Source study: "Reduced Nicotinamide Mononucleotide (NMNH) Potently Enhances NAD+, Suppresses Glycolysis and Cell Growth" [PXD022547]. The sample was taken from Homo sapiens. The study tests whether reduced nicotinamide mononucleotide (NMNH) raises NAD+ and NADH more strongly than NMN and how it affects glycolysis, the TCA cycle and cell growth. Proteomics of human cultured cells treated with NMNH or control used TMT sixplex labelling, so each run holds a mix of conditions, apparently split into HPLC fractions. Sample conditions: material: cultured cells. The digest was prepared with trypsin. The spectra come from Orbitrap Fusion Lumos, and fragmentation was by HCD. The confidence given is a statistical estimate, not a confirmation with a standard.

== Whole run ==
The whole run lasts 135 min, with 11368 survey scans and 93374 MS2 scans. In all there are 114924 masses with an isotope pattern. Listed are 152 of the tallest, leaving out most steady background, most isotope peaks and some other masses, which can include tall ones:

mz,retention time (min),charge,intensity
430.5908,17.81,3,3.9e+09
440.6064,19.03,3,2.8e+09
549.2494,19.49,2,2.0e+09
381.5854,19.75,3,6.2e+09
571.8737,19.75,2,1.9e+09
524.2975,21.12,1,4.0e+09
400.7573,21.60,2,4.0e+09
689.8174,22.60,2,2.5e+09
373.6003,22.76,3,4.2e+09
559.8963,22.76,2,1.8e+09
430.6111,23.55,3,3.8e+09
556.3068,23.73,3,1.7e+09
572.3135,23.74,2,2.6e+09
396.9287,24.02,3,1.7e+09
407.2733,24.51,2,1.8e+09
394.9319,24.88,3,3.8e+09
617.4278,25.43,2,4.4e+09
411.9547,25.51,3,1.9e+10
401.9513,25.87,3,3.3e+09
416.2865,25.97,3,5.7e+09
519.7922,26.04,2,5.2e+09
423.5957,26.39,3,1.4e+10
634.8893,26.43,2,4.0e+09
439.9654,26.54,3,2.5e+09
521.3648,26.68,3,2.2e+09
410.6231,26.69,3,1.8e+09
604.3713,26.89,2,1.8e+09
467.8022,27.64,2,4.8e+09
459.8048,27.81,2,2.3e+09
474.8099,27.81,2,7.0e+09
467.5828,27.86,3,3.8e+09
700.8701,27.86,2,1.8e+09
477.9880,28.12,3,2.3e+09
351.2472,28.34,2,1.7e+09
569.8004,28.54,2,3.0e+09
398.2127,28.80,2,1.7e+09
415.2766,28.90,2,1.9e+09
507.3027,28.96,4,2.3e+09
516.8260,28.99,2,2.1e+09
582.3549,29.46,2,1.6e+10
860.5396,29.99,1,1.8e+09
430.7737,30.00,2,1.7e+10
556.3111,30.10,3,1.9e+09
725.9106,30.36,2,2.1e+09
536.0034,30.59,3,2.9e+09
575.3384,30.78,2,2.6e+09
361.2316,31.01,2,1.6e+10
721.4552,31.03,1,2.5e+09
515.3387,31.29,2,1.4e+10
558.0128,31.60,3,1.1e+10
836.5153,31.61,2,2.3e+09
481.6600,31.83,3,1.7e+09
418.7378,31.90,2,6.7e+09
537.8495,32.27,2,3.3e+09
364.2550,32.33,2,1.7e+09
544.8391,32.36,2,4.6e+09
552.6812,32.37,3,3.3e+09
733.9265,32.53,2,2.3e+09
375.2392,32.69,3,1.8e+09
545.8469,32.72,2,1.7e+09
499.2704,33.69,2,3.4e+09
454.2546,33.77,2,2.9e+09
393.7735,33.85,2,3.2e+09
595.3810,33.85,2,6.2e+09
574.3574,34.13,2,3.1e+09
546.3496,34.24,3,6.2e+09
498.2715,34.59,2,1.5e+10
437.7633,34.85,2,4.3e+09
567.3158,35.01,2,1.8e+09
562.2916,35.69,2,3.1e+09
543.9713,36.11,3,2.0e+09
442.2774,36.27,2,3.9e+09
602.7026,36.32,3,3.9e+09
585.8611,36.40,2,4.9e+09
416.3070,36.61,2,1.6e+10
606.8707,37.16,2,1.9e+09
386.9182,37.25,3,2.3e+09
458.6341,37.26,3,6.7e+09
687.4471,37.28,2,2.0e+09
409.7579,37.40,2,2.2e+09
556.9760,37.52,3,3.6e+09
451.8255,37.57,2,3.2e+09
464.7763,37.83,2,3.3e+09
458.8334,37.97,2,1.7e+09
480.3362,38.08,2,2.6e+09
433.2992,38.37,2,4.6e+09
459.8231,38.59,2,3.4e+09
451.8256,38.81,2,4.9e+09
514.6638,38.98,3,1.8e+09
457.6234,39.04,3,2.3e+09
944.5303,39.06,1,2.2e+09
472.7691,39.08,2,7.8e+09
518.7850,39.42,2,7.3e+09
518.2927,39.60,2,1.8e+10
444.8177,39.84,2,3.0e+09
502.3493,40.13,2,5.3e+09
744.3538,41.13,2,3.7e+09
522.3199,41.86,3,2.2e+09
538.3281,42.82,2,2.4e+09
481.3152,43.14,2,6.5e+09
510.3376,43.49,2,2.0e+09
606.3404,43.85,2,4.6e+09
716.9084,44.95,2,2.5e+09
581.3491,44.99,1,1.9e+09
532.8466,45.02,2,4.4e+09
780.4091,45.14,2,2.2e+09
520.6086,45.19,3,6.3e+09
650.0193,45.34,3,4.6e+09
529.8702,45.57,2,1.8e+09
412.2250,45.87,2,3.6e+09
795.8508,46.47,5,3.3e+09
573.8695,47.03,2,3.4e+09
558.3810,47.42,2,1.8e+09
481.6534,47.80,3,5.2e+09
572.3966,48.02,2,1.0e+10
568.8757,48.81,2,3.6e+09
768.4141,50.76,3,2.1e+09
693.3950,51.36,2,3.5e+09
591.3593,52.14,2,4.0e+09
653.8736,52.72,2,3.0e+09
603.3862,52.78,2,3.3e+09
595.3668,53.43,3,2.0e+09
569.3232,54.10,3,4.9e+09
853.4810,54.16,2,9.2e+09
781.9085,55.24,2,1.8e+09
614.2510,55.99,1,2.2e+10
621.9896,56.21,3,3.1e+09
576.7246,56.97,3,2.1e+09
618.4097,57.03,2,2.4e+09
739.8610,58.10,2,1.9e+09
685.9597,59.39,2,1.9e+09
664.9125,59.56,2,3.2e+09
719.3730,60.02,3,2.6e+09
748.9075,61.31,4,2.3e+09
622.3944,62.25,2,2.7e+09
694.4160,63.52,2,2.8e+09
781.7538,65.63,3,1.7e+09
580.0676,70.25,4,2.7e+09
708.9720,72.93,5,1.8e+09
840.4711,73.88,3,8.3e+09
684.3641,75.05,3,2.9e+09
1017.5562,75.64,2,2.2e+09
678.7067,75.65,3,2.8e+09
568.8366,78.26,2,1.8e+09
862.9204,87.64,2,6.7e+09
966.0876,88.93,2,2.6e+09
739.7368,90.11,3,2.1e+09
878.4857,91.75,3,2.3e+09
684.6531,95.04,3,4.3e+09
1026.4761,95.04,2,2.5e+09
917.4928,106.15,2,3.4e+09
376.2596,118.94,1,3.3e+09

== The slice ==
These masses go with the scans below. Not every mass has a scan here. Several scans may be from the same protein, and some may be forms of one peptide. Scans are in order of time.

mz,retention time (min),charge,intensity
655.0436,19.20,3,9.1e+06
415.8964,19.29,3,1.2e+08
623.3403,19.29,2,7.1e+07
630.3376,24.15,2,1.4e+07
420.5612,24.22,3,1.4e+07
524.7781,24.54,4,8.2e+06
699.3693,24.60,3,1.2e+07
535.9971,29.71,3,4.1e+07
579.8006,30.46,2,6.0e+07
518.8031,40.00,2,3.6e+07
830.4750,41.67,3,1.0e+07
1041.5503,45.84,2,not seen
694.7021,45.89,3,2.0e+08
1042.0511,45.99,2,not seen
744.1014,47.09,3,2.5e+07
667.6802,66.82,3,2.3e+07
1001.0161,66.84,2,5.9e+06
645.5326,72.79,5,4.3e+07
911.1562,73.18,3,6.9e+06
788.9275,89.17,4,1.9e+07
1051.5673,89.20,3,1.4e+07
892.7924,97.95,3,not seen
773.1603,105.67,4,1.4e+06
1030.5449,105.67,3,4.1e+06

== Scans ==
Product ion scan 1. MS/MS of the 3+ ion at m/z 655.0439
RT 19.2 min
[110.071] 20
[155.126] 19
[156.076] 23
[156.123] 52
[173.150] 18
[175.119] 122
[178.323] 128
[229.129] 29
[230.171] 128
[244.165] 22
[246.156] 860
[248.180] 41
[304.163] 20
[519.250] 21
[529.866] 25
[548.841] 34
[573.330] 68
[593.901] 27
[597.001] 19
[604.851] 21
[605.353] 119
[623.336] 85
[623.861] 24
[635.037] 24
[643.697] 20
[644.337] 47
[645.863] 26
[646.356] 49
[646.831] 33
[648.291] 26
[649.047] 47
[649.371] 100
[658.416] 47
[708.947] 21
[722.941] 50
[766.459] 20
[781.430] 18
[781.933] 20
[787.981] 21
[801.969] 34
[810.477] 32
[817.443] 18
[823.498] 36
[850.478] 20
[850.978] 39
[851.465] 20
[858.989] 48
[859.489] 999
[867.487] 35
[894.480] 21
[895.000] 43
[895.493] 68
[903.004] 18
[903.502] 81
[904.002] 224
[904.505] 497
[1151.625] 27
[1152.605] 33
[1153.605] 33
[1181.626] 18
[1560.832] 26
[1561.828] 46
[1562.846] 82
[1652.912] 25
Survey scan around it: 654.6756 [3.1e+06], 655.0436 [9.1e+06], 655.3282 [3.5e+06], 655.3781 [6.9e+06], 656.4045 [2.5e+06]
Peak identities:
| m/z | ion |
|---|---|
| 175.119 | y1 |
| 246.156 | y2 |
| 519.250 | y5 |
| 648.291 | y6 |
| 529.866 | b3 2+ |
| 593.901 | b4 2+ |
| 658.416 | b5 2+ |
| 722.941 | b6 2+ |
| 766.459 | b7 2+ |
| 801.969 | b8 2+ |
| 859.489 | b9 2+ |
| 895.000 | b10 2+ |
| 229.129 | y2-NH3 |
| 850.478 | b9-H2O 2+ |
| 850.978 | b9-NH3 2+ |
| 649.047 | precursor-H2O 3+ |
| 649.371 | precursor-NH3 3+ |
| 230.171 | whole tag |
Putative IDs:
* [+229.1629]-NK[+229.1629]K[+229.1629]QEESADAR: 0.99
Source protein: Protein flightless-1 homolog (FLII, Q13045)

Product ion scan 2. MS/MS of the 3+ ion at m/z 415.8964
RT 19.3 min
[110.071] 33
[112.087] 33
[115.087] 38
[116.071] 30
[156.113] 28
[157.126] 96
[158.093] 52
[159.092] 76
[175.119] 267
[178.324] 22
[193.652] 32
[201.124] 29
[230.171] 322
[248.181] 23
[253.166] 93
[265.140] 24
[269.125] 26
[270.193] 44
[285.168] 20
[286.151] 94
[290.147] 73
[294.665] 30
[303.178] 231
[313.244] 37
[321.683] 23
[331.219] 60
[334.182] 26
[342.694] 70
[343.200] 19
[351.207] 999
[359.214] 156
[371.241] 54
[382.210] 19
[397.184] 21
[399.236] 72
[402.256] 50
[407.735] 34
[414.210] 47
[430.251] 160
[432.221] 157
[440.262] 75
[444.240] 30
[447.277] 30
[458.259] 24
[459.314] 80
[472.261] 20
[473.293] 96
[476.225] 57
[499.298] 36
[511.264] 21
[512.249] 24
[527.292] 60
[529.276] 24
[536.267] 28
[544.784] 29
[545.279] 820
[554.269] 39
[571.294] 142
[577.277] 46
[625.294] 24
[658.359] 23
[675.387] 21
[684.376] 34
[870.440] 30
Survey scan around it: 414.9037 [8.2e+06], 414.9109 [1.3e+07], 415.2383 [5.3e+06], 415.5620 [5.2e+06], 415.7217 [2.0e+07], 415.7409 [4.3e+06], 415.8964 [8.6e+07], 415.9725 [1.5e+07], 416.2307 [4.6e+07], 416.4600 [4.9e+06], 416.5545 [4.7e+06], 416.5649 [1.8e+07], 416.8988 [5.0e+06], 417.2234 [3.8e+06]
Peak identities:
| m/z | ion |
|---|---|
| 175.119 | y1 |
| 303.178 | y2 |
| 432.221 | y3 |
| 294.665 | y4 2+ |
| 351.207 | y5 2+ |
| 444.240 | y7 2+ |
| 359.214 | b1 |
| 430.251 | b2 |
| 545.279 | b3 |
| 658.359 | b4 |
| 407.735 | b5 2+ |
| 472.261 | b6 2+ |
| 158.093 | y1-NH3 |
| 285.168 | y2-H2O |
| 286.151 | y2-NH3 |
| 414.210 | y3-H2O |
| 571.294 | y4-NH3 |
| 684.376 | y5-NH3 |
| 342.694 | y5-NH3 2+ |
| 870.440 | y7-NH3 |
| 331.219 | a1 |
| 402.256 | a2 |
| 270.193 | internal LR |
| 399.236 | internal LRE |
| 527.292 | internal LREQ |
| 112.087 | immonium R-NH3 |
| 230.171 | whole tag |
Putative IDs:
* [+229.1629]-EADLREQR: 0.99
Source protein: Mitotic interactor and substrate of PLK1 (MISP, Q8IVT2)

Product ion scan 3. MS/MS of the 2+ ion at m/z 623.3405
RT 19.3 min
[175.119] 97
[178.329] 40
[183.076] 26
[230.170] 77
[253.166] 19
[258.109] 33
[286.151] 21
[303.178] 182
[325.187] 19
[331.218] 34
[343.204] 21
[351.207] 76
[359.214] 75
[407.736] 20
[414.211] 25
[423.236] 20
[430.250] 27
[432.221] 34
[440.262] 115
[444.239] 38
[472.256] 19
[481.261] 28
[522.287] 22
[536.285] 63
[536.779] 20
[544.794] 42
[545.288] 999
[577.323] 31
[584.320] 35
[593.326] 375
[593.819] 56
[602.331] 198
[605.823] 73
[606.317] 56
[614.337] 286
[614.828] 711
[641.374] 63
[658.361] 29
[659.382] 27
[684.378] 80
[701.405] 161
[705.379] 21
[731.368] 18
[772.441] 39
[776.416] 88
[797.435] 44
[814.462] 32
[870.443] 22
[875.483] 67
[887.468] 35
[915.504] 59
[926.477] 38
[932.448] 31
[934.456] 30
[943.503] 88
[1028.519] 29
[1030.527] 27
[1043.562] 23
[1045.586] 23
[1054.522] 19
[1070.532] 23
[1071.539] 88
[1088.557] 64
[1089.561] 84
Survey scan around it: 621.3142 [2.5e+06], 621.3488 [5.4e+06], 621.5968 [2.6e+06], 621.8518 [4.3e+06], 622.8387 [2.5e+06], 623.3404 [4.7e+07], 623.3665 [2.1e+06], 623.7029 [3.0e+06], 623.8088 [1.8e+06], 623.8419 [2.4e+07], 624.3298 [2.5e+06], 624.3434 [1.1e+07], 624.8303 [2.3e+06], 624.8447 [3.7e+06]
The same neutral mass as scan 2, in a different charge state and at about the same time. Shared peaks include that scan's b4, b5 2+, b6 2+, y1, y2, y3, y5 2+ and y7 2+.
Peak identities:
| m/z | ion |
|---|---|
| 175.119 | y1 |
| 303.178 | y2 |
| 432.221 | y3 |
| 701.405 | y5 |
| 351.207 | y5 2+ |
| 887.468 | y7 |
| 444.239 | y7 2+ |
| 359.214 | b1 |
| 430.250 | b2 |
| 658.361 | b4 |
| 814.462 | b5 |
| 407.736 | b5 2+ |
| 943.503 | b6 |
| 472.256 | b6 2+ |
| 536.285 | b7 2+ |
| 286.151 | y2-NH3 |
| 414.211 | y3-H2O |
| 684.378 | y5-NH3 |
| 870.443 | y7-NH3 |
| 797.435 | b5-NH3 |
| 926.477 | b6-NH3 |
| 331.218 | a1 |
| 915.504 | a6 |
| 614.337 | precursor-H2O 2+ |
| 614.828 | precursor-NH3 2+ |
| 258.109 | internal EQ |
| 230.170 | whole tag |
Putative IDs:
* [+229.1629]-EADLREQR: 0.99
Source protein: Mitotic interactor and substrate of PLK1 (MISP, Q8IVT2)

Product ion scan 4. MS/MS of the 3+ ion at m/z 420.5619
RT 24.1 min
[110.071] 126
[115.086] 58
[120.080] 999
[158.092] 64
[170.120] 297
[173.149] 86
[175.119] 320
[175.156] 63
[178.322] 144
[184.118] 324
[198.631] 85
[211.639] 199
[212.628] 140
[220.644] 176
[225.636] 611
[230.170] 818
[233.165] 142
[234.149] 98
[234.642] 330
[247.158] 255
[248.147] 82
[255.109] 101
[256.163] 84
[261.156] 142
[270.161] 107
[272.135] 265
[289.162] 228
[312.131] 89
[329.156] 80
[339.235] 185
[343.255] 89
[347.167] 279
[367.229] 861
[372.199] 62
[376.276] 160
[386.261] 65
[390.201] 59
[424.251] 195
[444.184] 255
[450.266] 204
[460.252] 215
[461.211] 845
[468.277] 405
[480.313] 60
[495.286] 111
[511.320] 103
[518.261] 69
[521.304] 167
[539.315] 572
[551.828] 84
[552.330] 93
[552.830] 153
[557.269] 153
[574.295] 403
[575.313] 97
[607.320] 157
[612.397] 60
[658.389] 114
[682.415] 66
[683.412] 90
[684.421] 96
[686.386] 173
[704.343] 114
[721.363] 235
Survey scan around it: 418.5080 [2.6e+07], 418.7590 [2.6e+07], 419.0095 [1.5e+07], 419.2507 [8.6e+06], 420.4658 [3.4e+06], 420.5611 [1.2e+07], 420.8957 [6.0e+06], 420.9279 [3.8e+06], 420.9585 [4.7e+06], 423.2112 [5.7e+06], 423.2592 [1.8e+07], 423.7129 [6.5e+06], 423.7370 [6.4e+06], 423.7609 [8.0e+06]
Peak identities:
| m/z | ion |
|---|---|
| 289.162 | y2 |
| 461.211 | y4 |
| 574.295 | y5 |
| 721.363 | y6 |
| 367.229 | b1 |
| 184.118 | b1 2+ |
| 468.277 | b2 |
| 234.642 | b2 2+ |
| 539.315 | b3 |
| 270.161 | b3 2+ |
| 686.386 | b4 |
| 272.135 | y2-NH3 |
| 444.184 | y4-NH3 |
| 557.269 | y5-NH3 |
| 704.343 | y6-NH3 |
| 450.266 | b2-H2O |
| 225.636 | b2-H2O 2+ |
| 521.304 | b3-H2O |
| 261.156 | b3-H2O 2+ |
| 339.235 | a1 |
| 511.320 | a3 |
| 658.389 | a4 |
| 329.156 | internal GDR |
| 110.071 | immonium H |
| 120.080 | immonium F |
| 230.170 | whole tag |
Putative IDs:
* [+229.1629]-HTAFIGDRN: 0.99
Source protein: Phosphopantothenate--cysteine ligase (PPCS, Q9HAB8)

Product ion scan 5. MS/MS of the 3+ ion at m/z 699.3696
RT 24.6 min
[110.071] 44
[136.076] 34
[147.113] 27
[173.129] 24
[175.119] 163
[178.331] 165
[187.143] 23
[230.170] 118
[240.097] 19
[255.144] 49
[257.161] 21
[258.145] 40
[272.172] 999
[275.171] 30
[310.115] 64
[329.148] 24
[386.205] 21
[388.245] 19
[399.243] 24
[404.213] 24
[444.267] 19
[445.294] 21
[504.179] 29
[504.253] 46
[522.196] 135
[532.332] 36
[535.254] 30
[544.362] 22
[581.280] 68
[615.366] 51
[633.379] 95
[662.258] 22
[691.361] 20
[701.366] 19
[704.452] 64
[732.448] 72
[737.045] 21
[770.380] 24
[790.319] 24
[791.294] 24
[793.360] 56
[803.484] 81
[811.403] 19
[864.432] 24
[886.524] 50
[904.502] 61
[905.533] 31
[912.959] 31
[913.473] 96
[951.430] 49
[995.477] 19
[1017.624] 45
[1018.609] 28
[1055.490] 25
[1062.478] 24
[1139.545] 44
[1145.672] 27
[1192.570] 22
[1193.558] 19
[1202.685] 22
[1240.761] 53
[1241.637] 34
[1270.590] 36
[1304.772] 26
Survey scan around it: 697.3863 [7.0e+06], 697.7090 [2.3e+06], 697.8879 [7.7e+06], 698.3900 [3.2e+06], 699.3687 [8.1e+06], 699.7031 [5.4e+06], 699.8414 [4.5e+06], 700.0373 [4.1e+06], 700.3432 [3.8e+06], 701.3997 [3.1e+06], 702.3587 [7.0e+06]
Peak identities:
| m/z | ion |
|---|---|
| 175.119 | y1 |
| 272.172 | y2 |
| 581.280 | y5 |
| 793.360 | y7 |
| 951.430 | y9 |
| 1192.570 | y11 |
| 445.294 | b2 |
| 532.332 | b3 |
| 633.379 | b4 |
| 732.448 | b5 |
| 803.484 | b6 |
| 1017.624 | b8 |
| 1145.672 | b9 |
| 1202.685 | b10 |
| 912.959 | b16 2+ |
| 255.144 | y2-NH3 |
| 615.366 | b4-H2O |
| 886.524 | b7-H2O |
| 704.452 | a5 |
| 310.115 | internal DHG |
| 522.196 | internal PDHGD |
| 110.071 | immonium H |
| 230.170 | whole tag |
Putative IDs:
* K[+229.1629]SSTVATLQGTPDHGDPR: 0.85
* [+229.1629]-KSSTVATLQGTPDHGDPR: 0.15
Same sequence; the site is what is uncertain.
Source protein: Mitotic interactor and substrate of PLK1 (MISP, Q8IVT2)

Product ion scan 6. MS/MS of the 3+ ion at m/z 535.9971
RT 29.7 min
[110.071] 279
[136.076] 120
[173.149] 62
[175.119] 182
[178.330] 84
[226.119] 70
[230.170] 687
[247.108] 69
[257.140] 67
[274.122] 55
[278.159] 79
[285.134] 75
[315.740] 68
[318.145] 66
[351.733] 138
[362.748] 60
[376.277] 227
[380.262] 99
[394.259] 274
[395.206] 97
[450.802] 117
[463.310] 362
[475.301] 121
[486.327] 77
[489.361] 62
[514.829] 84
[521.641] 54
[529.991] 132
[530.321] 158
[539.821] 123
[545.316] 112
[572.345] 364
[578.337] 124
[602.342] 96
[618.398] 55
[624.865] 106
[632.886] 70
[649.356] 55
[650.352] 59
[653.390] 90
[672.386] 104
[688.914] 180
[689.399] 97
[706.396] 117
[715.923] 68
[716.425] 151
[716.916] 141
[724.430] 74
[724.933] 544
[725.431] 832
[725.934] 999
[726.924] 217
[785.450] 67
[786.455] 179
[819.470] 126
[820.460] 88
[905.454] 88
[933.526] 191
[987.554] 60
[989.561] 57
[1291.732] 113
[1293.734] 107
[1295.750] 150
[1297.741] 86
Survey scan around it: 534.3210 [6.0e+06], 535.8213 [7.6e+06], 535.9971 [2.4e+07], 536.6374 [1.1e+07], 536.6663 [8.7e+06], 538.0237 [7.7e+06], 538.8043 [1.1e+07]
Peak identities:
| m/z | ion |
|---|---|
| 376.277 | y1 |
| 463.310 | y2 |
| 578.337 | y3 |
| 706.396 | y4 |
| 653.390 | y7 2+ |
| 394.259 | b3 2+ |
| 450.802 | b4 2+ |
| 514.829 | b5 2+ |
| 572.345 | b6 2+ |
| 529.991 | precursor-H2O 3+ |
| 530.321 | precursor-NH3 3+ |
| 230.170 | whole tag |
Putative IDs:
* [+229.1629]-AK[+229.1629]ELQDSK[+229.1629]: 0.99
Source protein: TBC1 domain family member 13 (TBC1D13, Q9NVG8)

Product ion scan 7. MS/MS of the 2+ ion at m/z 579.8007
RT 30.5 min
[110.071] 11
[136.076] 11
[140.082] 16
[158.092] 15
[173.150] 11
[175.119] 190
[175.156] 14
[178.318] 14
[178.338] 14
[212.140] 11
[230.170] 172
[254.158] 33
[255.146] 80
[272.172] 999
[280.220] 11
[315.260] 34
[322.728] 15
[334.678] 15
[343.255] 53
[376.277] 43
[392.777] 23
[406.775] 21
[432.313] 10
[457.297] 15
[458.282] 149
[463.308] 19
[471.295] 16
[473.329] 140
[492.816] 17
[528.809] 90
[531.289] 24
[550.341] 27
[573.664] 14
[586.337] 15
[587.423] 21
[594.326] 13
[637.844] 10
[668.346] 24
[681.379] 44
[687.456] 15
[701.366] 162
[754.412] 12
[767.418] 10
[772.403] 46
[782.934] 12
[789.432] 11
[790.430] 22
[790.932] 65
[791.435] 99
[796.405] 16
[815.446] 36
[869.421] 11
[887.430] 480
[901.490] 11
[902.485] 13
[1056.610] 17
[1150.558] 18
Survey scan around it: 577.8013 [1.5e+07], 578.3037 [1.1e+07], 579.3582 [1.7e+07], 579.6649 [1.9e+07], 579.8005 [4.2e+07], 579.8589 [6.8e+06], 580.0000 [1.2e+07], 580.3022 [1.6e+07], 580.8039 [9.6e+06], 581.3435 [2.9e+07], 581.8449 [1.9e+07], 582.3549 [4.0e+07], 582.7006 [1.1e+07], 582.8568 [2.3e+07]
Peak identities:
| m/z | ion |
|---|---|
| 175.119 | y1 |
| 272.172 | y2 |
| 343.255 | b1 |
| 458.282 | b2 |
| 586.337 | b4 |
| 701.366 | b5 |
| 772.403 | b6 |
| 887.430 | b7 |
| 158.092 | y1-NH3 |
| 255.146 | y2-NH3 |
| 869.421 | b7-H2O |
| 315.260 | a1 |
| 230.170 | whole tag |
Putative IDs:
* [+229.1629]-LDAGDADPR: 0.99
Source protein: Mitotic interactor and substrate of PLK1 (MISP, Q8IVT2)

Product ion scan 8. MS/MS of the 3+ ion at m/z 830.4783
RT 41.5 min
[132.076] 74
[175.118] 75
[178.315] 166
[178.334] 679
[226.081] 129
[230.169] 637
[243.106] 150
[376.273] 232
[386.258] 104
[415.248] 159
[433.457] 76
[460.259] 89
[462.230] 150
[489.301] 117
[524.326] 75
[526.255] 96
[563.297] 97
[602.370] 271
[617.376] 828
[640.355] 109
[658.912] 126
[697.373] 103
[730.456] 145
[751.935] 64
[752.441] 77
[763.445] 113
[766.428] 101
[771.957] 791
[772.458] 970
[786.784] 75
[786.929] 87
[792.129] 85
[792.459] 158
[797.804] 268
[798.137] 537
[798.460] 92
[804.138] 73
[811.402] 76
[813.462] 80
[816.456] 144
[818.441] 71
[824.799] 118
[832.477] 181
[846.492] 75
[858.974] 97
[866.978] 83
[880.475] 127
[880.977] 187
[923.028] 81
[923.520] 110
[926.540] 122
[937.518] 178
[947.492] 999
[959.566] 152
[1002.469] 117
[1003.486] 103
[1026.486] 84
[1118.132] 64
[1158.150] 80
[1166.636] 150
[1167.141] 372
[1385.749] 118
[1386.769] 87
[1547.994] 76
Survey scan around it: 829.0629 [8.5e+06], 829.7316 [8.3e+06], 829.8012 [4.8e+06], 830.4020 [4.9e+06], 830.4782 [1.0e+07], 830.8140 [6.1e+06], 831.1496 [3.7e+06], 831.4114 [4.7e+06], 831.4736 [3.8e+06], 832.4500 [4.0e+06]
Peak identities:
| m/z | ion |
|---|---|
| 376.273 | y1 |
| 617.376 | y4 |
| 730.456 | y5 |
| 959.566 | y7 |
| 658.912 | y8 2+ |
| 771.957 | y10 2+ |
| 489.301 | b2 |
| 832.477 | b5 |
| 947.492 | b6 |
| 880.475 | b11 2+ |
| 763.445 | y10-NH3 2+ |
| 824.799 | precursor-NH3 3+ |
| 813.462 | internal PEK[+229.1629]QT |
| 926.540 | internal PEK[+229.1629]QTL |
| 230.169 | whole tag |
| 772.458 | y10 2+ iso1 |
| 880.977 | b11 2+ iso1 |
Putative IDs:
* MK[+229.1629]LTEDPEK[+229.1629]QTLPGSK[+229.1629]: 0.99
Source protein: Nicotinate phosphoribosyltransferase (NAPRT, Q6XQN6)

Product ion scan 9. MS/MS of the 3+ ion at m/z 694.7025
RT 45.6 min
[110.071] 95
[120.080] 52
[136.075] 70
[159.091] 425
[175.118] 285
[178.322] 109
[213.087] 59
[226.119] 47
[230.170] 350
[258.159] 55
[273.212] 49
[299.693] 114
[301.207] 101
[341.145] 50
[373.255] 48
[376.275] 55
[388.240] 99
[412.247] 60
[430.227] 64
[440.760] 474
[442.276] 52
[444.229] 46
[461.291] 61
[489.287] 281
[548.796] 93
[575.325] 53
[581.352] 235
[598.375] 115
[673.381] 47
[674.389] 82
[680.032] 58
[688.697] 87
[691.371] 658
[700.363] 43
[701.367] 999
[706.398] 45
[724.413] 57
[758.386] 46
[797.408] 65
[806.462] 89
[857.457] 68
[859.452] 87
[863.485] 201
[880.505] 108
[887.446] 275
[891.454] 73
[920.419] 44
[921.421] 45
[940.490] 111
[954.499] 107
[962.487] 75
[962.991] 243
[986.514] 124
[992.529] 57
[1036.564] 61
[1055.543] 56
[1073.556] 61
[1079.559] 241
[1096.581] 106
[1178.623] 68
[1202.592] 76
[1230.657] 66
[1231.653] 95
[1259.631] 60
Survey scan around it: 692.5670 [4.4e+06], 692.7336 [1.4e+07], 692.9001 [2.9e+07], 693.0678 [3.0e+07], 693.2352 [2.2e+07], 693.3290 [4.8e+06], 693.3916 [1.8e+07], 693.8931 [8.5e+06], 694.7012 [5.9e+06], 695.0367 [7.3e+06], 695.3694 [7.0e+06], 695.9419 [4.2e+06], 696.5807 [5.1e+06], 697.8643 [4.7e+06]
Peak identities:
| m/z | ion |
|---|---|
| 175.118 | y1 |
| 598.375 | y5 |
| 299.693 | y5 2+ |
| 412.247 | y7 2+ |
| 880.505 | y8 |
| 440.760 | y8 2+ |
| 1096.581 | y10 |
| 548.796 | y10 2+ |
| 691.371 | y12 2+ |
| 797.408 | y14 2+ |
| 891.454 | y16 2+ |
| 301.207 | b1 |
| 388.240 | b2 |
| 489.287 | b3 |
| 701.367 | b5 |
| 887.446 | b6 |
| 986.514 | b7 |
| 1073.556 | b8 |
| 1202.592 | b9 |
| 954.499 | b16 2+ |
| 581.352 | y5-NH3 |
| 806.462 | y7-NH3 |
| 863.485 | y8-NH3 |
| 992.529 | y9-NH3 |
| 1079.559 | y10-NH3 |
| 1178.623 | y11-NH3 |
| 1055.543 | b8-H2O |
| 273.212 | a1 |
| 461.291 | a3 |
| 859.452 | a6 |
| 688.697 | precursor-H2O 3+ |
| 213.087 | internal PD |
| 226.119 | internal PQ |
| 159.091 | immonium W |
| 230.170 | whole tag |
Putative IDs:
* [+229.1629]-ASTPDWVSEGPQPGLRR: 0.99
Source protein: Mitotic interactor and substrate of PLK1 (MISP, Q8IVT2)

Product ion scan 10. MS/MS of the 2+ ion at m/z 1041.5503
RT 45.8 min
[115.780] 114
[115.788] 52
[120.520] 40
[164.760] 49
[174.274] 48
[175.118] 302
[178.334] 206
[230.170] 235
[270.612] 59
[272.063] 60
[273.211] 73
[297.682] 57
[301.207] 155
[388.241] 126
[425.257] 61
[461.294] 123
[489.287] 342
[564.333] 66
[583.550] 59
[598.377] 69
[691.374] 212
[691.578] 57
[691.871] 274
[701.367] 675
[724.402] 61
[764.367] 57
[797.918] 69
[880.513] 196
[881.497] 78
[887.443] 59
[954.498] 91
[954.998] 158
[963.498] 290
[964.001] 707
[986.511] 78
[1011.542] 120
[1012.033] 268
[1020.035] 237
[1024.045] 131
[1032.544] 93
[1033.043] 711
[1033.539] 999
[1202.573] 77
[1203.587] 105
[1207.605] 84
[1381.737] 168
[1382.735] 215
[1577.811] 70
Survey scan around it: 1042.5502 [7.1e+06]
The same neutral mass as scan 9, at another charge and at about the same time. Recurring here: that scan's b6, b7, b9, b16 2+, y1, y5, y8 and y12 2+.
Peak identities:
| m/z | ion |
|---|---|
| 175.118 | y1 |
| 598.377 | y5 |
| 880.513 | y8 |
| 1381.737 | y12 |
| 691.374 | y12 2+ |
| 301.207 | b1 |
| 388.241 | b2 |
| 489.287 | b3 |
| 701.367 | b5 |
| 887.443 | b6 |
| 986.511 | b7 |
| 1202.573 | b9 |
| 954.498 | b16 2+ |
| 273.211 | a1 |
| 461.294 | a3 |
| 1032.544 | precursor-H2O 2+ |
| 1033.043 | precursor-NH3 2+ |
| 230.170 | whole tag |
| 691.871 | y12 2+ iso1 |
| 954.998 | b16 2+ iso1 |
| 1033.539 | precursor-NH3 2+ iso1 |
| 1382.735 | y12 iso1 |
Putative IDs:
* [+229.1629]-ASTPDWVSEGPQPGLRR: 0.99
Source protein: Mitotic interactor and substrate of PLK1 (MISP, Q8IVT2)

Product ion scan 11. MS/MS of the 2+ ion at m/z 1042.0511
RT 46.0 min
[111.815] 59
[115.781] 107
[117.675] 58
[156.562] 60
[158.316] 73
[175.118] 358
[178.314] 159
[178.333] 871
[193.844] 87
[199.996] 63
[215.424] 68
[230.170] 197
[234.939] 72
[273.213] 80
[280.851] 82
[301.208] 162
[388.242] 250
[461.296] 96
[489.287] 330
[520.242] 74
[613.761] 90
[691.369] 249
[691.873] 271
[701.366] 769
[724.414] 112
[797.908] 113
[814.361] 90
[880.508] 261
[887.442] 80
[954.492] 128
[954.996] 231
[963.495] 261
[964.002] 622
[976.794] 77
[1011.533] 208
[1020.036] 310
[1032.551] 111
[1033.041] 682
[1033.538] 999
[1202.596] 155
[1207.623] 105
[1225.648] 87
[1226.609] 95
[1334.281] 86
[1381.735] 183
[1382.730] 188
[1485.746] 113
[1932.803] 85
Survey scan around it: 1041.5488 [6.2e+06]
Peak identities:
| m/z | ion |
|---|---|
| 175.118 | y1 |
| 880.508 | y8 |
| 1381.735 | y12 |
| 691.369 | y12 2+ |
| 301.208 | b1 |
| 388.242 | b2 |
| 489.287 | b3 |
| 701.366 | b5 |
| 887.442 | b6 |
| 1202.596 | b9 |
| 954.492 | b16 2+ |
| 273.213 | a1 |
| 461.296 | a3 |
| 1032.551 | precursor-H2O 2+ |
| 1033.041 | precursor-NH3 2+ |
| 230.170 | whole tag |
| 691.873 | y12 2+ iso1 |
| 954.996 | b16 2+ iso1 |
| 1033.538 | precursor-NH3 2+ iso1 |
| 1382.730 | y12 iso1 |
Putative IDs:
* [+229.1629]-ASTPDWVSEGPQPGLRR as its M+1 isotope: 0.85
* something else: 0.15
Source protein: Mitotic interactor and substrate of PLK1 (MISP, Q8IVT2)

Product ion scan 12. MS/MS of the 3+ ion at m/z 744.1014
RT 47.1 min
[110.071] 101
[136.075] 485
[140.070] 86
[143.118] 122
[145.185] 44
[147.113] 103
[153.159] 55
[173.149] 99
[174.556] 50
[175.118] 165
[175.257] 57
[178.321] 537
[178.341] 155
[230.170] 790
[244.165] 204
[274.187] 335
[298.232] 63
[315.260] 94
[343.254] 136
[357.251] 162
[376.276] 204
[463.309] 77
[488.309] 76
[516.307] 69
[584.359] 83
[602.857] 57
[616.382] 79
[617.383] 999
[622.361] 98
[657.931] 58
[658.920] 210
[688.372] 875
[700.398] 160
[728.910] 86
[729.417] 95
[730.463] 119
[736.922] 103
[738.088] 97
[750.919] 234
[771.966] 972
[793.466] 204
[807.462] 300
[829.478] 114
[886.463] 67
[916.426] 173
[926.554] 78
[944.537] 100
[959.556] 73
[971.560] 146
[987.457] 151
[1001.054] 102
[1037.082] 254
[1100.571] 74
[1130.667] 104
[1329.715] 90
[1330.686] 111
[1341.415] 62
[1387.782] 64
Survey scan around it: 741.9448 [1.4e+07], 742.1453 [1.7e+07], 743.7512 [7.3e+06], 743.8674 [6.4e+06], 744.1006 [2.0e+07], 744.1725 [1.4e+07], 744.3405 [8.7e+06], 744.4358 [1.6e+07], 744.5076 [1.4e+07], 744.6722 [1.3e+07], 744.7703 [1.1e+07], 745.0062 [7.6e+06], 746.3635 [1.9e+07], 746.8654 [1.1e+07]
Relative to scan 8, the neutral mass is about 259.13 Da lighter. Recurring here: scan 8's y1, y4, y5, y8 2+ and y10 2+. Shifted by that mass, divided by the ion's charge: scan 8's b6 to 688.372 (b4 here), b11 2+ to 750.919 (b9 2+ here).
Peak identities:
| m/z | ion |
|---|---|
| 376.276 | y1 |
| 463.309 | y2 |
| 617.383 | y4 |
| 730.463 | y5 |
| 658.920 | y8 2+ |
| 771.966 | y10 2+ |
| 829.478 | y11 2+ |
| 343.254 | b1 |
| 688.372 | b4 |
| 700.398 | b8 2+ |
| 750.919 | b9 2+ |
| 807.462 | b10 2+ |
| 315.260 | a1 |
| 584.359 | internal PEK[+229.1629] |
| 926.554 | internal PEK[+229.1629]QTL |
| 230.170 | whole tag |
Putative IDs:
* [+229.1629]-LTEDPEK[+229.1629]QTLPGSK[+229.1629]: 0.99
Source protein: Nicotinate phosphoribosyltransferase (NAPRT, Q6XQN6)

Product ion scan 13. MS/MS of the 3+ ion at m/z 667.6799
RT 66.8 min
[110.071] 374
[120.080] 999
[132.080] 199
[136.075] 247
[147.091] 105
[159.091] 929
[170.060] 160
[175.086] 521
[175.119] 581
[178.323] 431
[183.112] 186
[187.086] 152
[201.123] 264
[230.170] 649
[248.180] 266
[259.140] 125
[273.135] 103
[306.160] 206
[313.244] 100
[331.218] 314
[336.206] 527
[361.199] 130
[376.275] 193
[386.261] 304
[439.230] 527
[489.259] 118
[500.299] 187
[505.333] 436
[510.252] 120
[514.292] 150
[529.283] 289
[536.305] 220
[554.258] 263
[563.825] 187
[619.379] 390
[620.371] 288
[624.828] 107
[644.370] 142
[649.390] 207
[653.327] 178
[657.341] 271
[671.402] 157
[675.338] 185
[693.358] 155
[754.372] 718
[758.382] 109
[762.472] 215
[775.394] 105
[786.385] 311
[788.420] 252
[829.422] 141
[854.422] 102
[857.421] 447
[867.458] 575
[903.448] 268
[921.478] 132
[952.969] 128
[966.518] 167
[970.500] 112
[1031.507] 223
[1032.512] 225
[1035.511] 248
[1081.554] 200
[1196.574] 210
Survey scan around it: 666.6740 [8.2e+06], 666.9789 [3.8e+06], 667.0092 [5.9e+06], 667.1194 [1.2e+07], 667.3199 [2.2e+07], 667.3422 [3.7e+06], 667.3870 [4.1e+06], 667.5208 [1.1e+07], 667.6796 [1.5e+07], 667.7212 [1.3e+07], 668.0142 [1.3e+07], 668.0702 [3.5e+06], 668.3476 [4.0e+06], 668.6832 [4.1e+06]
Peak identities:
| m/z | ion |
|---|---|
| 175.119 | y1 |
| 439.230 | y3 |
| 554.258 | y4 |
| 653.327 | y5 |
| 754.372 | y6 |
| 867.458 | y7 |
| 966.518 | y8 |
| 1081.554 | y9 |
| 1196.574 | y10 |
| 505.333 | b2 |
| 619.379 | b3 |
| 1035.511 | b6 |
| 259.140 | y2-NH3 |
| 903.448 | b5-NH3 |
| 183.112 | internal TV-H2O |
| 201.123 | internal TV |
| 120.080 | immonium F |
| 136.075 | immonium Y |
| 159.091 | immonium W |
| 230.170 | whole tag |
Putative IDs:
* FK[+229.1629]NWDDVLTVDYTR: 0.99
Source protein: Protein flightless-1 homolog (FLII, Q13045)

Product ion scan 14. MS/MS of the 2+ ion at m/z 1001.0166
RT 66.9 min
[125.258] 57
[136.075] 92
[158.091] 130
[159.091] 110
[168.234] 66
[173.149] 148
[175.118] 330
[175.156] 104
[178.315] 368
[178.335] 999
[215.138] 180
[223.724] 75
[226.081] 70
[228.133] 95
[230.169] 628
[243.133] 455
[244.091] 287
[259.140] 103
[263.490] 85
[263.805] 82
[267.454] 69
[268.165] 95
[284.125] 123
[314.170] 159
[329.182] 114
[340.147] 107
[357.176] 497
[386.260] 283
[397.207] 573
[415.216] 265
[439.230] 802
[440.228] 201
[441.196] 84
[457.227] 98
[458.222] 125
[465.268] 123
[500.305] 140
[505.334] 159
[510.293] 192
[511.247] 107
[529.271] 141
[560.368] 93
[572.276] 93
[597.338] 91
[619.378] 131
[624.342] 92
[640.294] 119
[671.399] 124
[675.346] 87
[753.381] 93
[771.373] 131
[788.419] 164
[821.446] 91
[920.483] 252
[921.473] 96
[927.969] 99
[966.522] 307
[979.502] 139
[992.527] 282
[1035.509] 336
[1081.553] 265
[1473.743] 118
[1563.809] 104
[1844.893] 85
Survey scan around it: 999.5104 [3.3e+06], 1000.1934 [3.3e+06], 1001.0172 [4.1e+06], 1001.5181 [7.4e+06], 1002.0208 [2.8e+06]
The same neutral mass as scan 13, at another charge and at about the same time. Recurring here: scan 13's b2, b3, b6, y1, y3, y8 and y9.
Peak identities:
| m/z | ion |
|---|---|
| 175.118 | y1 |
| 439.230 | y3 |
| 966.522 | y8 |
| 1081.553 | y9 |
| 505.334 | b2 |
| 619.378 | b3 |
| 920.483 | b5 |
| 1035.509 | b6 |
| 158.091 | y1-NH3 |
| 259.140 | y2-NH3 |
| 136.075 | immonium Y |
| 159.091 | immonium W |
| 230.169 | whole tag |
Putative IDs:
* FK[+229.1629]NWDDVLTVDYTR: 0.99
Source protein: Protein flightless-1 homolog (FLII, Q13045)

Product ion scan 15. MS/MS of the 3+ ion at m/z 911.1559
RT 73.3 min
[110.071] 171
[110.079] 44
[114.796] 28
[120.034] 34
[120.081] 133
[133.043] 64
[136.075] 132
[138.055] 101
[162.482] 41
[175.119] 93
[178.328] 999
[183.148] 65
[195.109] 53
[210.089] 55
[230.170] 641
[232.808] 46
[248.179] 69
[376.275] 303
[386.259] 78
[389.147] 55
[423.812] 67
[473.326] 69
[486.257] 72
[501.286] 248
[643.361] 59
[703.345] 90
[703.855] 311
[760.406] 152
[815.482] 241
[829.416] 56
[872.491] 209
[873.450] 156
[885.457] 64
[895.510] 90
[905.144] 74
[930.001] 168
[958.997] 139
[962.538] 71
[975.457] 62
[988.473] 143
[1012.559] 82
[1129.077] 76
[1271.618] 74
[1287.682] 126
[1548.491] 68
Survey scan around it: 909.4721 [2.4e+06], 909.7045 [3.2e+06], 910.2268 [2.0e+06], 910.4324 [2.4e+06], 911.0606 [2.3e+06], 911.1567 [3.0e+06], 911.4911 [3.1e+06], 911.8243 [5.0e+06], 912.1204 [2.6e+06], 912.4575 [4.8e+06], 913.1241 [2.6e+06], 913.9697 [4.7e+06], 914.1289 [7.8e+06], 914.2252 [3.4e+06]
Peak identities:
| m/z | ion |
|---|---|
| 376.275 | y1 |
| 815.482 | y5 |
| 962.538 | y6 |
| 872.491 | y11 2+ |
| 930.001 | y12 2+ |
| 386.259 | b2 |
| 501.286 | b3 |
| 873.450 | b7 |
| 988.473 | b8 |
| 885.457 | b13 2+ |
| 958.997 | b14 2+ |
| 1129.077 | b17 2+ |
| 905.144 | precursor-H2O 3+ |
| 120.081 | immonium F |
| 136.075 | immonium Y |
| 230.170 | whole tag |
Putative IDs:
* [+229.1629]-GVDLSGN[+0.9840]DFK[+229.1629]GGYFPENVK[+229.1629]: 0.90
Source protein: Protein flightless-1 homolog (FLII, Q13045)

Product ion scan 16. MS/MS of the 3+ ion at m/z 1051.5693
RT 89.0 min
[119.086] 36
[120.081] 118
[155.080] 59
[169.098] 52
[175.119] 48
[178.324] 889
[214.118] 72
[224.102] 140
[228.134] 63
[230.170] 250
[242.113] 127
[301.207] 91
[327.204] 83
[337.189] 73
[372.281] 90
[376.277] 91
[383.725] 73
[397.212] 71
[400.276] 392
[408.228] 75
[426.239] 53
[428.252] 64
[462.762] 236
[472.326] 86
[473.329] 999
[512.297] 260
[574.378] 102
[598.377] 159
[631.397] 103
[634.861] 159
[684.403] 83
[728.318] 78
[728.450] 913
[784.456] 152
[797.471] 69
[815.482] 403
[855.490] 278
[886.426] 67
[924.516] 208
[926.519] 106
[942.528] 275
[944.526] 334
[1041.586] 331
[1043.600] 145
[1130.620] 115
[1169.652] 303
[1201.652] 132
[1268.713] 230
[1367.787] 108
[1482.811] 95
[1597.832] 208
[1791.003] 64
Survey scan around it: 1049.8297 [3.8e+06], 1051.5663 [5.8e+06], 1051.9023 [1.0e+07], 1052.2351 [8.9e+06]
Peak identities:
| m/z | ion |
|---|---|
| 376.277 | y1 |
| 473.329 | y2 |
| 574.378 | y3 |
| 631.397 | y4 |
| 728.450 | y5 |
| 815.482 | y6 |
| 944.526 | y7 |
| 1043.600 | y8 |
| 1130.620 | y9 |
| 1201.652 | y10 |
| 301.207 | b1 |
| 400.276 | b2 |
| 598.377 | b4 |
| 784.456 | b5 |
| 855.490 | b6 |
| 942.528 | b7 |
| 1041.586 | b8 |
| 1169.652 | b9 |
| 1268.713 | b10 |
| 1367.787 | b11 |
| 1482.811 | b12 |
| 1597.832 | b13 |
| 797.471 | y6-H2O |
| 926.519 | y7-H2O |
| 924.516 | b7-H2O |
| 372.281 | a2 |
| 155.080 | internal PG |
| 224.102 | internal PGS-H2O |
| 228.134 | internal VQ |
| 242.113 | internal PGS |
| 327.204 | internal VQV |
| 230.170 | whole tag |
Putative IDs:
* [+229.1629]-AVPTWASVQVVDDPGSLASVESPGTPK[+229.1629]: 0.99
Source protein: Mitotic interactor and substrate of PLK1 (MISP, Q8IVT2)

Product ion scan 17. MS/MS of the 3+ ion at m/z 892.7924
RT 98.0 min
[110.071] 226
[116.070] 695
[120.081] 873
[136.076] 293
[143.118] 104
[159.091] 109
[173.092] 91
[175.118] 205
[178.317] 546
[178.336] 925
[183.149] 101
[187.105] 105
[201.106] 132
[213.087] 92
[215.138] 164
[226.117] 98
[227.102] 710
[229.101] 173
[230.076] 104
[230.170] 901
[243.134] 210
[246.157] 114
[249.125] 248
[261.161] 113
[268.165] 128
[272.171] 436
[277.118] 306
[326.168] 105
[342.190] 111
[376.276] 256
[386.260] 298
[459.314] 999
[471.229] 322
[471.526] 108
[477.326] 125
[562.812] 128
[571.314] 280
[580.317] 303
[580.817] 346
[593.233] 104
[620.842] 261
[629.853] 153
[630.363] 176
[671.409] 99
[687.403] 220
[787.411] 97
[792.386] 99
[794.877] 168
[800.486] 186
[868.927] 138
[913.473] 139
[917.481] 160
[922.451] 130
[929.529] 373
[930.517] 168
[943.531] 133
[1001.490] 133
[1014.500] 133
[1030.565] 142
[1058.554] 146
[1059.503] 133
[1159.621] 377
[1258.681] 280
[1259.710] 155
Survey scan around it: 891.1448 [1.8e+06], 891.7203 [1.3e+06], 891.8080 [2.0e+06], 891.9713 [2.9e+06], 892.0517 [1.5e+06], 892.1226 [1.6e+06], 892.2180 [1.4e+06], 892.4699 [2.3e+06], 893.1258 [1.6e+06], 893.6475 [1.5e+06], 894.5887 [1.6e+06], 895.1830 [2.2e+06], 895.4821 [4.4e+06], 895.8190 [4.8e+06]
Peak identities:
| m/z | ion |
|---|---|
| 116.070 | y1 |
| 459.314 | b2 |
| 687.403 | b4 |
| 800.486 | b5 |
| 929.529 | b6 |
| 1030.565 | b7 |
| 1159.621 | b8 |
| 580.317 | b8 2+ |
| 1258.681 | b9 |
| 629.853 | b9 2+ |
| 227.102 | y2-H2O |
| 571.314 | b8-H2O 2+ |
| 620.842 | b9-H2O 2+ |
| 230.076 | internal DGG |
| 471.229 | internal PMLE |
| 120.081 | immonium F |
| 230.170 | whole tag |
| 580.817 | b8 2+ iso1 |
Putative IDs:
* TK[+229.1629]PMLETEVLDNDGGGLATIFEP: 0.90
Source protein: Exportin-5 (XPO5, Q9HAV4)

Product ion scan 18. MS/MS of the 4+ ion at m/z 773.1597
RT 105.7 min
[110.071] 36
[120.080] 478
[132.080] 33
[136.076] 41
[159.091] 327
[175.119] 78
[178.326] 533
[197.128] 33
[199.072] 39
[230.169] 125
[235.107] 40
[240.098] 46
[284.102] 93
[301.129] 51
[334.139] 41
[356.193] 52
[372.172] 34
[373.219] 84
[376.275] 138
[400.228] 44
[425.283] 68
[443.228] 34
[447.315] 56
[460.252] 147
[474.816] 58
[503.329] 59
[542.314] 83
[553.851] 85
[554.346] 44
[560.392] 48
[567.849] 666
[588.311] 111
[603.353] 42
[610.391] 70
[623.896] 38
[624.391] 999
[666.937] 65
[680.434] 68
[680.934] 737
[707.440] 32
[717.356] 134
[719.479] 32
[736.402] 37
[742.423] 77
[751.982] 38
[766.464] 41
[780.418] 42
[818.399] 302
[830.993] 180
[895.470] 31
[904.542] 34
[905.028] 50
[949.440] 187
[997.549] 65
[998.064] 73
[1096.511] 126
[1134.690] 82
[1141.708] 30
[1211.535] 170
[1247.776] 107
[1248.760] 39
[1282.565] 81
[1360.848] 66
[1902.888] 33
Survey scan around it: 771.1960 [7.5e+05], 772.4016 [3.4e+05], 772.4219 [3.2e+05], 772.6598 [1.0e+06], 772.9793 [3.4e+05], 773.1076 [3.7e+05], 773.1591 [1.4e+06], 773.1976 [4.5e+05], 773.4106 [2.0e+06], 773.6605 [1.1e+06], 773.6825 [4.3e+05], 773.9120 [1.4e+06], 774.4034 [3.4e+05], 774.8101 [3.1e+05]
Peak identities:
| m/z | ion |
|---|---|
| 175.119 | y1 |
| 373.219 | y3 |
| 460.252 | y4 |
| 588.311 | y5 |
| 717.356 | y6 |
| 818.399 | y7 |
| 949.440 | y8 |
| 1096.511 | y9 |
| 1211.535 | y10 |
| 1282.565 | y11 |
| 425.283 | b3 2+ |
| 474.816 | b4 2+ |
| 503.329 | b5 2+ |
| 1134.690 | b6 |
| 567.849 | b6 2+ |
| 1247.776 | b7 |
| 624.391 | b7 2+ |
| 1360.848 | b8 |
| 680.934 | b8 2+ |
| 830.993 | b10 2+ |
| 356.193 | y3-NH3 |
| 443.228 | y4-NH3 |
| 301.129 | internal WN |
| 334.139 | internal FAD |
| 120.080 | immonium F |
| 136.076 | immonium Y |
| 159.091 | immonium W |
| 230.169 | whole tag |
Putative IDs:
* [+229.1629]-K[+229.1629]YVVGELIWNFADFMTEQSPTR: 0.99
Source protein: Beta-glucuronidase (GUSB, P08236)

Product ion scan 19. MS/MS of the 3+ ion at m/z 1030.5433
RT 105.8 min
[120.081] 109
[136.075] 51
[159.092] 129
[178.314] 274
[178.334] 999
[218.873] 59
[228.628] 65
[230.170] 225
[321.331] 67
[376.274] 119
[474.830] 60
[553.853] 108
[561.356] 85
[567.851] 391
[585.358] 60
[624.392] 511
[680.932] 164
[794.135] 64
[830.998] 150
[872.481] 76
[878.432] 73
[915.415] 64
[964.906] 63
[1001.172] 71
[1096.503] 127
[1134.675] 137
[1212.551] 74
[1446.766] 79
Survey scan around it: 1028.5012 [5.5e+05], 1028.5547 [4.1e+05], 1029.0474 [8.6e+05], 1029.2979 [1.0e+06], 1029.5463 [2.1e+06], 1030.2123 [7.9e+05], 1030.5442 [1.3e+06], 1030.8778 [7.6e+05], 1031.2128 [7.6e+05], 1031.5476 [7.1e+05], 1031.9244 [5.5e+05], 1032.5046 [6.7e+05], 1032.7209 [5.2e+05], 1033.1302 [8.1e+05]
Same neutral mass as scan 18, in a different charge state and at about the same time. The peaks in common include scan 18's b6, b6 2+, b7 2+, b8 2+, b10 2+ and y9.
Peak identities:
| m/z | ion |
|---|---|
| 1096.503 | y9 |
| 1134.675 | b6 |
| 567.851 | b6 2+ |
| 624.392 | b7 2+ |
| 680.932 | b8 2+ |
| 830.998 | b10 2+ |
| 120.081 | immonium F |
| 136.075 | immonium Y |
| 159.092 | immonium W |
| 230.170 | whole tag |
Putative IDs:
* [+229.1629]-K[+229.1629]YVVGELIWNFADFMTEQSPTR: 0.60
* something else: 0.40
Source protein: Beta-glucuronidase (GUSB, P08236), if the peptide is right

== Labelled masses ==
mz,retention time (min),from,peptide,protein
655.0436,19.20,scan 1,[+229.1629]-NK[+229.1629]K[+229.1629]QEESADAR,FLII
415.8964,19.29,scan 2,[+229.1629]-EADLREQR,MISP
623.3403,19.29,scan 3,[+229.1629]-EADLREQR,MISP
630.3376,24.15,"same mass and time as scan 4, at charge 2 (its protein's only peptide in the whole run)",[+229.1629]-HTAFIGDRN,PPCS (rests on one peptide)
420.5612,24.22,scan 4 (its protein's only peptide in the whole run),[+229.1629]-HTAFIGDRN,PPCS (rests on one peptide)
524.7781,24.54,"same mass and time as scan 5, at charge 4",K[+229.1629]SSTVATLQGTPDHGDPR (site uncertain),MISP
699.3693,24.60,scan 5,K[+229.1629]SSTVATLQGTPDHGDPR (site uncertain),MISP
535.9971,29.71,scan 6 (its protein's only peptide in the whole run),[+229.1629]-AK[+229.1629]ELQDSK[+229.1629],TBC1D13 (rests on one peptide)
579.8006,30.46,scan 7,[+229.1629]-LDAGDADPR,MISP
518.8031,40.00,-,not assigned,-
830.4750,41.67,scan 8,MK[+229.1629]LTEDPEK[+229.1629]QTLPGSK[+229.1629],NAPRT
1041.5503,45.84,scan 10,[+229.1629]-ASTPDWVSEGPQPGLRR,MISP
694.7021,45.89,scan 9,[+229.1629]-ASTPDWVSEGPQPGLRR,MISP
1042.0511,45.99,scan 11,[+229.1629]-ASTPDWVSEGPQPGLRR as its M+1 isotope,MISP
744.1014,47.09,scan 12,[+229.1629]-LTEDPEK[+229.1629]QTLPGSK[+229.1629],NAPRT
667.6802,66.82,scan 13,FK[+229.1629]NWDDVLTVDYTR,FLII
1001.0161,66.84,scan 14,FK[+229.1629]NWDDVLTVDYTR,FLII
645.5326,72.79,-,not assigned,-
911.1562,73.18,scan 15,[+229.1629]-GVDLSGN[+0.9840]DFK[+229.1629]GGYFPENVK[+229.1629],FLII
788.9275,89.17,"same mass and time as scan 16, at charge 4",[+229.1629]-AVPTWASVQVVDDPGSLASVESPGTPK[+229.1629],MISP
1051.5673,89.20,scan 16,[+229.1629]-AVPTWASVQVVDDPGSLASVESPGTPK[+229.1629],MISP
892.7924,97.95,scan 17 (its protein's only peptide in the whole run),TK[+229.1629]PMLETEVLDNDGGGLATIFEP,XPO5 (rests on one peptide)
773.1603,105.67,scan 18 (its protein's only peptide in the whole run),[+229.1629]-K[+229.1629]YVVGELIWNFADFMTEQSPTR,GUSB (rests on one peptide)
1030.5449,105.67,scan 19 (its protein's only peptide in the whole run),[+229.1629]-K[+229.1629]YVVGELIWNFADFMTEQSPTR (uncertain),"GUSB, if the peptide is right (rests on one peptide)"

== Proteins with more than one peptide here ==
- Scans 1, 13, 14 and 15: 3 peptides of Protein flightless-1 homolog (FLII, Q13045). These scans cover residues 12-30, 457-467 and 835-848 of its 1269 residues.
- Scans 2, 3, 5, 7, 9, 10, 11 and 16: 5 peptides of Mitotic interactor and substrate of PLK1 (MISP, Q8IVT2). These scans cover residues 126-134, 154-171, 263-289, 304-311 and 375-391 of its 679 residues.
- Scans 8 and 12: 2 peptides of Nicotinate phosphoribosyltransferase (NAPRT, Q6XQN6). These scans cover residues 406-421 of its 538 residues.